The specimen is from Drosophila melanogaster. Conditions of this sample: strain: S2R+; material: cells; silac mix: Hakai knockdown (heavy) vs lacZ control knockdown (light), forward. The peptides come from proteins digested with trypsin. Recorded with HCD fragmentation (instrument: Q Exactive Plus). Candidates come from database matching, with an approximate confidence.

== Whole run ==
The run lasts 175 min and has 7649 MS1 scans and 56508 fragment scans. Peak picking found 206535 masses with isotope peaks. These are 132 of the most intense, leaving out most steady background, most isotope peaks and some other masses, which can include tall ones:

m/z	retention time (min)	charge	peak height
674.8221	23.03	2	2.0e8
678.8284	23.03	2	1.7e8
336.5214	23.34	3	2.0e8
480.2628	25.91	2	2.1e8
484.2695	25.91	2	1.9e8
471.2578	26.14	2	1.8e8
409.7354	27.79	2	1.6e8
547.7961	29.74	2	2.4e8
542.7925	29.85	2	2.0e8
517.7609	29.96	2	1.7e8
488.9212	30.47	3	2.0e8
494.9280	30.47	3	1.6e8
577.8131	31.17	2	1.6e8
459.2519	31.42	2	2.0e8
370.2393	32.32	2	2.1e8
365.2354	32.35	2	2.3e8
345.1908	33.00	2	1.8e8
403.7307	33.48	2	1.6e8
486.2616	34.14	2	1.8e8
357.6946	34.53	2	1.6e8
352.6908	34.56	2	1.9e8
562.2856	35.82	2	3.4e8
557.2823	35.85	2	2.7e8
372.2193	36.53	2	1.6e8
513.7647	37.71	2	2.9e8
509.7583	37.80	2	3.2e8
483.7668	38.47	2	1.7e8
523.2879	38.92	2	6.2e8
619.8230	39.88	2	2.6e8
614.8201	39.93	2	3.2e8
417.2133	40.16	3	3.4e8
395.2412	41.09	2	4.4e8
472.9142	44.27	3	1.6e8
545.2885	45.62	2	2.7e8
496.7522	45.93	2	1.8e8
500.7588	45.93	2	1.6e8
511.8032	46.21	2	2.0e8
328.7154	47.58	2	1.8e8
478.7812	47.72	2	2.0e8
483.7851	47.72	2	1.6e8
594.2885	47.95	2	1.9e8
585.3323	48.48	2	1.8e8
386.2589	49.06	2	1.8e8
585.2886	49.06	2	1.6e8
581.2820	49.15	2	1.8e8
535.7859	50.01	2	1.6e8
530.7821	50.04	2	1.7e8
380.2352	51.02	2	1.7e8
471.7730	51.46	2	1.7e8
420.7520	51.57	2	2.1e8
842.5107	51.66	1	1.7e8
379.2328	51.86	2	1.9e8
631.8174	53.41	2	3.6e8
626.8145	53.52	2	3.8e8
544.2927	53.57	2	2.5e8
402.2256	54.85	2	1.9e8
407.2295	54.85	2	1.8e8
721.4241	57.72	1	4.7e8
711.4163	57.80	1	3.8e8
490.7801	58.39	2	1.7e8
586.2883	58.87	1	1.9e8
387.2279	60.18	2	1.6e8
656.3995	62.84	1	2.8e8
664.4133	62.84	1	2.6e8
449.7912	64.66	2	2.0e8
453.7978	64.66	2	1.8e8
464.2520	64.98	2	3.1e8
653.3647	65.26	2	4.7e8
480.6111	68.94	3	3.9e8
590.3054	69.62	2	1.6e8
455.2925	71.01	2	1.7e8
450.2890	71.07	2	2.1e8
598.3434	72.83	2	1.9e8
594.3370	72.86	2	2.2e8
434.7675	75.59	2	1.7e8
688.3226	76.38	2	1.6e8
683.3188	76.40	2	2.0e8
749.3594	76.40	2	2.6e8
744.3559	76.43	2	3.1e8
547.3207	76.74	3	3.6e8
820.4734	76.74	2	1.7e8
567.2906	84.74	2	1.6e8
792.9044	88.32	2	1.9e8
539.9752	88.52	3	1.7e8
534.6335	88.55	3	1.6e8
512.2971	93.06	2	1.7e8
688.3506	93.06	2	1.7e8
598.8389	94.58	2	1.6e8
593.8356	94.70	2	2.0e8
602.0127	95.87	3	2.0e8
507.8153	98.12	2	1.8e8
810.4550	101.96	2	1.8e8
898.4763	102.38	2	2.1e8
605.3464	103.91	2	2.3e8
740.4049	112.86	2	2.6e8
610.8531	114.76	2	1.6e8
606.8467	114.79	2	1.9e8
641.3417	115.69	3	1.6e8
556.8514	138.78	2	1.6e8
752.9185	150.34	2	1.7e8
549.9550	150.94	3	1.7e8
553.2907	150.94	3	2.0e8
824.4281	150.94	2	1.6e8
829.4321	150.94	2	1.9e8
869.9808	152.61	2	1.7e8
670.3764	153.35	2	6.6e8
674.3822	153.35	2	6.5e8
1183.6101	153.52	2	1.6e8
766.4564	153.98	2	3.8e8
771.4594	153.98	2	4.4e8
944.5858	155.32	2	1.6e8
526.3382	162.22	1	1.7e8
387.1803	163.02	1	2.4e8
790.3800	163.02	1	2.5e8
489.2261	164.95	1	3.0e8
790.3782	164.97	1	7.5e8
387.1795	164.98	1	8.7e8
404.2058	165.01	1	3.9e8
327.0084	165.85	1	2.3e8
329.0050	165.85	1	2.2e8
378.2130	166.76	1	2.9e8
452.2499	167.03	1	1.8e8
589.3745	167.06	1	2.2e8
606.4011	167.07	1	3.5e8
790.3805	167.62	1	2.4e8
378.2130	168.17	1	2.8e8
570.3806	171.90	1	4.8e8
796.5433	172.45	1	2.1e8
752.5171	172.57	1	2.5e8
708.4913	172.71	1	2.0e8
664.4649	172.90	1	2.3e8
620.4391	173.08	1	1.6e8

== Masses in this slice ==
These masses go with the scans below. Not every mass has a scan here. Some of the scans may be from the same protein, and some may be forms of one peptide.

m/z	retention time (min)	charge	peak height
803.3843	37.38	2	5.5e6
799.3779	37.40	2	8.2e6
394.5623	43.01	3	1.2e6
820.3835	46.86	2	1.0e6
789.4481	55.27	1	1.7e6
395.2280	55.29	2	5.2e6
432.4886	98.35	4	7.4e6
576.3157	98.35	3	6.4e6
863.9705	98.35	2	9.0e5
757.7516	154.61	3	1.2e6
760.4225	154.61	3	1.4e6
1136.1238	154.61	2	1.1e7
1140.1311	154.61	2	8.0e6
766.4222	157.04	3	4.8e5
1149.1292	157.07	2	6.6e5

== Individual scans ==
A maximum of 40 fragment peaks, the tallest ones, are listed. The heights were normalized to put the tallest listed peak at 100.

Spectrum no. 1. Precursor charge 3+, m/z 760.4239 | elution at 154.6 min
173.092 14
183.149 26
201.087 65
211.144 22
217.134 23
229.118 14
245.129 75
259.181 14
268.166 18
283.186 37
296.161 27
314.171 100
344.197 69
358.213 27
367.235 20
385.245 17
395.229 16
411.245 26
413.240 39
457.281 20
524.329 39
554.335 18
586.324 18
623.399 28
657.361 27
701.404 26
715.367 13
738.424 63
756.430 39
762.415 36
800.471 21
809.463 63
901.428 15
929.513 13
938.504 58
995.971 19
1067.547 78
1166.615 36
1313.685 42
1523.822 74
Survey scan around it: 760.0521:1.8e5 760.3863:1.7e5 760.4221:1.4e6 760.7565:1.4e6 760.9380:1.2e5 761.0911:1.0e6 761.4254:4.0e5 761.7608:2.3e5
Peak assignments: 283.186: y3 +GAK(+8), 411.245: y4 +Q, 524.329: y5 +I, 623.399: y6 +V, 738.424: y7 +D, 809.463: y8 +A, 938.504: y9 +E, 1067.547: y10 +E, 1166.615: y11 +V, 1313.685: y12 +F, 1523.822: y14 +PI, 762.415: y14++, 201.087: b2 +EA, 314.171: b3 +I, 413.240: b4 +V, 657.361: b6 +PF, 756.430: b7 +V, 296.161: b3-H2O, 395.229: b4-H2O, 173.092: a2, 385.245: a4, 183.149: internal-PI-CO, 211.144: internal-PI, 217.134: internal-PF-CO, 229.118: internal-VE, 245.129: internal-PF, 344.197: internal-VPF, 358.213: internal-PIF, 457.281: internal-IVPF, 554.335: internal-PFVPI, 586.324: internal-PIFVE, 701.404: internal-PFVPIF, 715.367: internal-PIFVEE
Hits: {"EAIVPFVPIFVEEADVIQGAK(+8)": 0.99}
From: Ethanolamine kinase (eas, P54352)

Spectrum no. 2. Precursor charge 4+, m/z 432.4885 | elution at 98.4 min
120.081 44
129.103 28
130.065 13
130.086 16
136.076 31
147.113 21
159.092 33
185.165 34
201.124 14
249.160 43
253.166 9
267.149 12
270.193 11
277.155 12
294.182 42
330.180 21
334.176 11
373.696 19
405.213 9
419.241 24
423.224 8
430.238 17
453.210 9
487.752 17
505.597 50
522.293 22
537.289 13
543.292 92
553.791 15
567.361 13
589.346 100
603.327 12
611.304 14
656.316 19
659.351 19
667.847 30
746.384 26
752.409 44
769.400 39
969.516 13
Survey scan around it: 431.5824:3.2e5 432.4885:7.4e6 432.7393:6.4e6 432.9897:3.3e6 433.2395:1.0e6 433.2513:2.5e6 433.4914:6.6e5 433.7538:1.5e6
Peak assignments: 147.113: y1 +K, 294.182: y2 +F, 423.224: y3 +E, 522.293: y4 +V, 659.351: y5 +H, 330.180: y5++, 746.384: y6 +S, 373.696: y6++, 430.238: y7++ +L, 487.752: y8++ +D, 505.597: y12+++, 543.292: y13+++ +I, 567.361: b5, 603.327: b10++, 129.103: y1-H2O, 130.086: y1-NH3, 277.155: y2-NH3, 405.213: y3-H2O, 185.165: a2, 201.124: internal-LS, 270.193: internal-IR, 453.210: internal-DLSH, 120.081: Imm-F, 159.092: Imm-W
Hits: {"VIRPTWDLSHVEFK": 0.99}
From: Ethanolamine kinase (eas, P54352)

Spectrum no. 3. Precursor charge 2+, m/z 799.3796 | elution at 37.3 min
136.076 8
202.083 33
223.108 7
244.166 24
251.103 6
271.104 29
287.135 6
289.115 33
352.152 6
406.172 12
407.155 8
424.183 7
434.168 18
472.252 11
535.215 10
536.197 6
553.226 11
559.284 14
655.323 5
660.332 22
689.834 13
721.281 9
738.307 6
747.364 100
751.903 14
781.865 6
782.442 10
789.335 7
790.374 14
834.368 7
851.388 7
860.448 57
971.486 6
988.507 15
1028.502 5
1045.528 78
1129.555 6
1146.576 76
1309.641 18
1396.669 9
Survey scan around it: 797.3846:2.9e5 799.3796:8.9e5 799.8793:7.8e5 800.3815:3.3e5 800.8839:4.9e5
Peak assignments: 244.166: y2 +PK, 472.252: y5 +GGN, 559.284: y6 +S, 660.332: y7 +T, 747.364: y8 +S, 860.448: y9 +I, 988.507: y10 +Q, 1045.528: y11 +G, 1146.576: y12 +T, 1309.641: y13 +Y, 655.323: y13++, 1396.669: y14 +S, 202.083: b2 +SN, 289.115: b3 +S, 553.226: b5 +YT, 738.307: b7 +GQ, 851.388: b8 +I, 971.486: y10-NH3, 1028.502: y11-NH3, 1129.555: y12-NH3, 689.834: y14-H2O++, 271.104: b3-H2O, 434.168: b4-H2O, 535.215: b5-H2O, 536.197: b5-NH3, 721.281: b7-NH3, 834.368: b8-NH3, 790.374: precursor-H2O++, 223.108: internal-SY-CO, 251.103: internal-SY, 287.135: internal-TGQ, 352.152: internal-SYT, 136.076: Imm-Y
Hits: {"SNSYTGQISTSGGNPK": 0.99}
From: Ethanolamine kinase (eas, P54352)

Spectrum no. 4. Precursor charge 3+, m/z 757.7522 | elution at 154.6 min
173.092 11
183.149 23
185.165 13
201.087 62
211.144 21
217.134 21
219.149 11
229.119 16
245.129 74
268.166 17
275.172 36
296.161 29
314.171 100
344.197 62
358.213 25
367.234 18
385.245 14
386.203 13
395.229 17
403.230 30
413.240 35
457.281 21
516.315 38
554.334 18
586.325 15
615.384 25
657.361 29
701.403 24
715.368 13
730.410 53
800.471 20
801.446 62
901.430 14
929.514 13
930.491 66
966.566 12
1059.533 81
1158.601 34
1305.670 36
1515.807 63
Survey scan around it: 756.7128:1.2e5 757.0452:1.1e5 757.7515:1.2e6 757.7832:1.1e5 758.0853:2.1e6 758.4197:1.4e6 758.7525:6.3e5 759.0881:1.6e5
Against scan 1, this peptide measures about 8.02 Da lighter. Shared peaks include that scan's b2, b3, b4 and b6. Moved by the same mass: that scan's y3 to 275.172, y4 to 403.230, y5 to 516.315, y6 to 615.384, y7 to 730.410.
Peak assignments: 275.172: y3 +GAK, 403.230: y4 +Q, 516.315: y5 +I, 615.384: y6 +V, 730.410: y7 +D, 801.446: y8 +A, 930.491: y9 +E, 1059.533: y10 +E, 1158.601: y11 +V, 1305.670: y12 +F, 1515.807: y14 +PI, 201.087: b2 +EA, 314.171: b3 +I, 413.240: b4 +V, 657.361: b6 +PF, 966.566: b9 +VPI, 386.203: y4-NH3, 296.161: b3-H2O, 395.229: b4-H2O, 173.092: a2, 385.245: a4, 183.149: internal-PI-CO, 211.144: internal-PI, 217.134: internal-PF-CO, 229.119: internal-VE, 245.129: internal-PF, 344.197: internal-VPF, 358.213: internal-PIF, 457.281: internal-IVPF, 554.334: internal-PFVPI, 586.325: internal-PIFVE, 701.403: internal-PFVPIF, 715.368: internal-PIFVEE
Hits: {"EAIVPFVPIFVEEADVIQGAK": 0.99}
From: Ethanolamine kinase (eas, P54352)

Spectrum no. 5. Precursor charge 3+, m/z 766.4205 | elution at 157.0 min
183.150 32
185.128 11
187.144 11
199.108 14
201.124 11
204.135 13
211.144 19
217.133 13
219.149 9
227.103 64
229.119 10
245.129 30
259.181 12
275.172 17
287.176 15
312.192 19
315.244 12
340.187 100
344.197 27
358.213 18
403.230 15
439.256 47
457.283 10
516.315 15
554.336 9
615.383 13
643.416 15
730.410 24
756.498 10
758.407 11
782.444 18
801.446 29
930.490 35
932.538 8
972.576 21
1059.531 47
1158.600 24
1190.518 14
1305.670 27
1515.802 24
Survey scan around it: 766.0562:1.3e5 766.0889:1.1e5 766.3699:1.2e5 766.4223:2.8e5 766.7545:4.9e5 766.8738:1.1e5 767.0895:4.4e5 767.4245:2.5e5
Relative to scan 4, the neutral mass is about 26.00 Da heavier. Shared peaks include that scan's y6, y7, y8, y9, y10, y11, y12 and y14. Shifted by that mass: scan 4's b4 to 439.256.
Peak assignments: 275.172: y3 +GAK, 403.230: y4 +Q, 516.315: y5 +I, 615.383: y6 +V, 730.410: y7 +D, 801.446: y8 +A, 930.490: y9 +E, 1059.531: y10 +E, 1158.600: y11 +V, 1305.670: y12 +F, 1515.802: y14 +PI, 758.407: y14++, 227.103: b2 +(+26)-EA, 340.187: b3 +I, 439.256: b4 +V, 782.444: b7 +PFV, 201.124: y2-NH3, 199.108: a2, 312.192: a3, 183.150: internal-PI-CO, 185.128: internal-AI, 211.144: internal-PI, 217.133: internal-PF-CO, 229.119: internal-VE, 245.129: internal-PF, 344.197: internal-VPF, 358.213: internal-PIF, 457.283: internal-IVPF, 554.336: internal-PFVPI
Hits: {"(+26)-EAIVPFVPIFVEEADVIQGAK": 0.90}
From: Ethanolamine kinase (eas, P54352)

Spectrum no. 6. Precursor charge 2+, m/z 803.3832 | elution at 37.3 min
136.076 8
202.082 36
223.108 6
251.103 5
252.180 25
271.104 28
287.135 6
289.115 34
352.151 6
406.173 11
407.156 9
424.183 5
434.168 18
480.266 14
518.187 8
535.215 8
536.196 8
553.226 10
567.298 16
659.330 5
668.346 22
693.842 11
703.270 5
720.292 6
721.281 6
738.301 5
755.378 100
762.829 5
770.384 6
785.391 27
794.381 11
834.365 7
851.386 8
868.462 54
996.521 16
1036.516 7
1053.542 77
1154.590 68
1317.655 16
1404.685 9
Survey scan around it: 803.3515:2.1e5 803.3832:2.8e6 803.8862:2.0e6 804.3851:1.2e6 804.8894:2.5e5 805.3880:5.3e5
Compared with scan 3, this peptide measures about 8.01 Da heavier. The peaks in common include that scan's b2, b3, b5, b7 and b8. Moved by the same mass: scan 3's y2 to 252.180, y5 to 480.266, y6 to 567.298, y7 to 668.346, y8 to 755.378.
Peak assignments: 252.180: y2 +PK(+8), 480.266: y5 +GGN, 567.298: y6 +S, 668.346: y7 +T, 755.378: y8 +S, 868.462: y9 +I, 996.521: y10 +Q, 1053.542: y11 +G, 1154.590: y12 +T, 1317.655: y13 +Y, 659.330: y13++, 1404.685: y14 +S, 202.082: b2 +SN, 289.115: b3 +S, 553.226: b5 +YT, 738.301: b7 +GQ, 851.386: b8 +I, 1036.516: y11-NH3, 693.842: y14-H2O++, 271.104: b3-H2O, 434.168: b4-H2O, 535.215: b5-H2O, 536.196: b5-NH3, 720.292: b7-H2O, 721.281: b7-NH3, 834.365: b8-NH3, 794.381: precursor-H2O++, 223.108: internal-SY-CO, 251.103: internal-SY, 287.135: internal-TGQ, 352.151: internal-SYT, 136.076: Imm-Y
Hits: {"SNSYTGQISTSGGNPK(+8)": 0.99}
From: Ethanolamine kinase (eas, P54352)

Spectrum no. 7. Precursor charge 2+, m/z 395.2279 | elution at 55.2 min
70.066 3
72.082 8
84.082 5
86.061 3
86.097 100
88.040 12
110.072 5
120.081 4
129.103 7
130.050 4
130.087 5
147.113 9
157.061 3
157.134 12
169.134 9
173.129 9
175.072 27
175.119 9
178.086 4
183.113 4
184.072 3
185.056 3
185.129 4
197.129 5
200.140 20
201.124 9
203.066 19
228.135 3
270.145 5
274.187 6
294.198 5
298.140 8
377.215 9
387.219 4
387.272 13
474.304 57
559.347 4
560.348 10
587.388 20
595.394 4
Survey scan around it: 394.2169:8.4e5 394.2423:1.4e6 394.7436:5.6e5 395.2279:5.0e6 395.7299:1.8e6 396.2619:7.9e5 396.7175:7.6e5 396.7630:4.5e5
Peak assignments: 175.119: y1 +R, 274.187: y2 +V, 387.272: y3 +L, 474.304: y4 +S, 587.388: y5 +L, 294.198: y5++, 203.066: b2 +DS, 185.056: b2-H2O, 298.140: b3-H2O, 88.040: a1, 175.072: a2, 173.129: internal-SL-CO, 183.113: internal-SL-H2O, 201.124: internal-SL, 72.082: Imm-V, 86.097: Imm-L/I
Hits: {"DSLSLVR": 0.95}
From: Ethanolamine kinase (eas, P54352)

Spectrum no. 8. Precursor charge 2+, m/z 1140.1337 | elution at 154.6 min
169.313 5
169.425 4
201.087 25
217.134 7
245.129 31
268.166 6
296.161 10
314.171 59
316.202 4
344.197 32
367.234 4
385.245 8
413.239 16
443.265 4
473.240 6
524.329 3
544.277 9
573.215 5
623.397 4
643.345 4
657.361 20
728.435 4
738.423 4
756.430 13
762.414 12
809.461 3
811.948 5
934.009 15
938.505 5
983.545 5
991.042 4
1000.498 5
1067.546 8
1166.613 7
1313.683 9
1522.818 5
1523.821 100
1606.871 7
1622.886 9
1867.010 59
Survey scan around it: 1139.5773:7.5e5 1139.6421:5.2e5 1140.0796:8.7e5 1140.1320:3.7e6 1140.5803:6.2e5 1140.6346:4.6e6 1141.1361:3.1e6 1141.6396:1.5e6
The same neutral mass as scan 1, in a different charge state and at about the same time. Recurring here: scan 1's y7, y8, y9, y10, y11, y12, y14 and y14++.
Peak assignments: 524.329: y5, 623.397: y6 +V, 738.423: y7 +D, 809.461: y8 +A, 938.505: y9 +E, 1067.546: y10 +E, 1166.613: y11 +V, 1313.683: y12 +F, 1523.821: y14 +PI, 762.414: y14++, 1622.886: y15 +V, 811.948: y15++, 1867.010: y17 +PF, 934.009: y17++, 983.545: y18++ +V, 201.087: b2 +EA, 314.171: b3 +I, 413.239: b4 +V, 657.361: b6 +PF, 756.430: b7 +V, 296.161: b3-H2O, 385.245: a4, 728.435: a7, 217.134: internal-PF-CO, 245.129: internal-PF, 344.197: internal-VPF, 443.265: internal-VPFV
Hits: {"EAIVPFVPIFVEEADVIQGAK(+8)": 0.90}
From: Ethanolamine kinase (eas, P54352)

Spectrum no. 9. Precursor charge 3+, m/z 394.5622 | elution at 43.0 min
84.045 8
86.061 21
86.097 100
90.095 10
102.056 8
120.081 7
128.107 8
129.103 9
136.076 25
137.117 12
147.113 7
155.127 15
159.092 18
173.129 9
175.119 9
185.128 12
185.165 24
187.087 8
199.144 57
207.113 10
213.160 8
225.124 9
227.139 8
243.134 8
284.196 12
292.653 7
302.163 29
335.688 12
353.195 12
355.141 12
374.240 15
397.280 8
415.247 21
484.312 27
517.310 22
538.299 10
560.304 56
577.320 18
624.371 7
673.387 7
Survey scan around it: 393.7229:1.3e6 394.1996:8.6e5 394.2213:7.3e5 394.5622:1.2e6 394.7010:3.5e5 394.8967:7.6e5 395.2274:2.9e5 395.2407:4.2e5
Peak assignments: 185.128: y1 +R(+10), 284.196: y2 +V, 397.280: y3 +L, 199.144: y3++, 484.312: y4 +S, 86.097: Imm-L/I
Hits: {"VM(ox)K(+8)DSLSLVR(+10)": 0.35}
From: Ethanolamine kinase (eas, P54352), if the peptide is right

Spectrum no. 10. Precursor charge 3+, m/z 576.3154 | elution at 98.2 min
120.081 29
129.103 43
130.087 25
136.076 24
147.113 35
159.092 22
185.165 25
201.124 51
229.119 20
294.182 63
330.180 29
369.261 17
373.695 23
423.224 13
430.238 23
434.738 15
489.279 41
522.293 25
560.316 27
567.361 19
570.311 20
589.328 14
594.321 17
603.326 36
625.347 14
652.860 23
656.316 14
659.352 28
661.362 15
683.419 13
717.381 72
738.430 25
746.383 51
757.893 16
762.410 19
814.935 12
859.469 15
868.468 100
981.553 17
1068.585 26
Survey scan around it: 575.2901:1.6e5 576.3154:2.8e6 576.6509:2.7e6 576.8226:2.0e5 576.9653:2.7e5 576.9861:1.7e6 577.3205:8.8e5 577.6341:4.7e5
The same neutral mass as scan 2, in a different charge state and at about the same time. The peaks in common include scan 2's y2, y3, y4, y5, y5++, y6, y6++ and y7++.
Peak assignments: 147.113: y1 +K, 294.182: y2 +F, 423.224: y3 +E, 522.293: y4 +V, 659.352: y5 +H, 330.180: y5++, 746.383: y6 +S, 373.695: y6++, 859.469: y7 +L, 430.238: y7++, 757.893: y12++, 369.261: b3 +VIR, 567.361: b5 +PT, 868.468: b7 +WD, 434.738: b7++, 981.553: b8 +L, 1068.585: b9 +S, 603.326: b10++ +H, 652.860: b11++ +V, 717.381: b12++ +E, 129.103: y1-H2O, 130.087: y1-NH3, 594.321: b10-H2O++, 185.165: a2, 570.311: precursor-H2O+++, 201.124: internal-LS, 229.119: internal-DL, 120.081: Imm-F, 159.092: Imm-W
Hits: {"VIRPTWDLSHVEFK": 0.99}
From: Ethanolamine kinase (eas, P54352)
Likely co-fragmented peptide: LHNFLIVETTAGGISR [z=3] - 489.279: y5, 560.316: y6, 625.347: b5, 661.362: y7, 738.430: b6, 762.410: y8

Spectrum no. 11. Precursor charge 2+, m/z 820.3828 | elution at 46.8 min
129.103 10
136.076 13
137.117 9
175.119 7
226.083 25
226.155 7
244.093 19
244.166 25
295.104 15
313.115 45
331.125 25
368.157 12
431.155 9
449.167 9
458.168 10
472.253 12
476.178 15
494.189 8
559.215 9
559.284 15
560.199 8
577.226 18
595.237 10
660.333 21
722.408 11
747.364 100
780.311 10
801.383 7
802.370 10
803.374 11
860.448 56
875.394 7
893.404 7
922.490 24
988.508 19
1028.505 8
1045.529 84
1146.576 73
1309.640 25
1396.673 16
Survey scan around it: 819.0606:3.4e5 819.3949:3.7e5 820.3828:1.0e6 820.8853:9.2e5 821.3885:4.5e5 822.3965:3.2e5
Relative to scan 3, this peptide measures about 42.01 Da heavier. The peaks in common include scan 3's y7, y8, y9, y10, y11, y12, y13 and y14. Moved by the same mass: scan 3's b2 to 244.093, b3 to 331.125, b5 to 595.237, b7 to 780.311, b8 to 893.404.
Peak assignments: 244.166: y2 +PK, 472.253: y5 +GGN, 559.284: y6 +S, 660.333: y7 +T, 747.364: y8 +S, 860.448: y9 +I, 988.508: y10 +Q, 1045.529: y11 +G, 1146.576: y12 +T, 1309.640: y13 +Y, 1396.673: y14 +S, 244.093: b2 +(ac)-SN, 331.125: b3 +S, 494.189: b4 +Y, 595.237: b5 +T, 780.311: b7 +GQ, 893.404: b8 +I, 129.103: y1-H2O, 226.155: y2-H2O, 1028.505: y11-NH3, 226.083: b2-H2O, 313.115: b3-H2O, 476.178: b4-H2O, 577.226: b5-H2O, 875.394: b8-H2O, 136.076: Imm-Y
Hits: {"(ac)-SNSYTGQISTSGGNPK": 0.85}
From: Ethanolamine kinase (eas, P54352)

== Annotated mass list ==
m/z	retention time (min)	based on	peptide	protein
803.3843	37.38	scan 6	SNSYTGQISTSGGNPK(+8)	eas
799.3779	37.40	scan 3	SNSYTGQISTSGGNPK	eas
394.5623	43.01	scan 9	VM(ox)K(+8)DSLSLVR(+10) (only a guess)	eas, if the peptide is right
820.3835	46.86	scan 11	(ac)-SNSYTGQISTSGGNPK	eas
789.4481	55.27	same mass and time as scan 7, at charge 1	DSLSLVR	eas
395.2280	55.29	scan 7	DSLSLVR	eas
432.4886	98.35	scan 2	VIRPTWDLSHVEFK	eas
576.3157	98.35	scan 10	VIRPTWDLSHVEFK	eas
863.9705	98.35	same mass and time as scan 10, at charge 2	VIRPTWDLSHVEFK	eas
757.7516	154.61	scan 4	EAIVPFVPIFVEEADVIQGAK	eas
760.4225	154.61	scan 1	EAIVPFVPIFVEEADVIQGAK(+8)	eas
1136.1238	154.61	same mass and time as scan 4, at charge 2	EAIVPFVPIFVEEADVIQGAK	eas
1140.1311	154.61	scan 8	EAIVPFVPIFVEEADVIQGAK(+8)	eas
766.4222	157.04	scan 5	(+26)-EAIVPFVPIFVEEADVIQGAK	eas
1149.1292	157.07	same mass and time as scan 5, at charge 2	(+26)-EAIVPFVPIFVEEADVIQGAK	eas

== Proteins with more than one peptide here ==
- Scans 1, 2, 3, 4, 5, 6, 7, 8, 10 and 11: 4 peptides of Ethanolamine kinase (eas, P54352). These scans cover residues 7-22, 26-32, 91-111 and 116-129 of its 518 residues. Scan 9 may belong here too.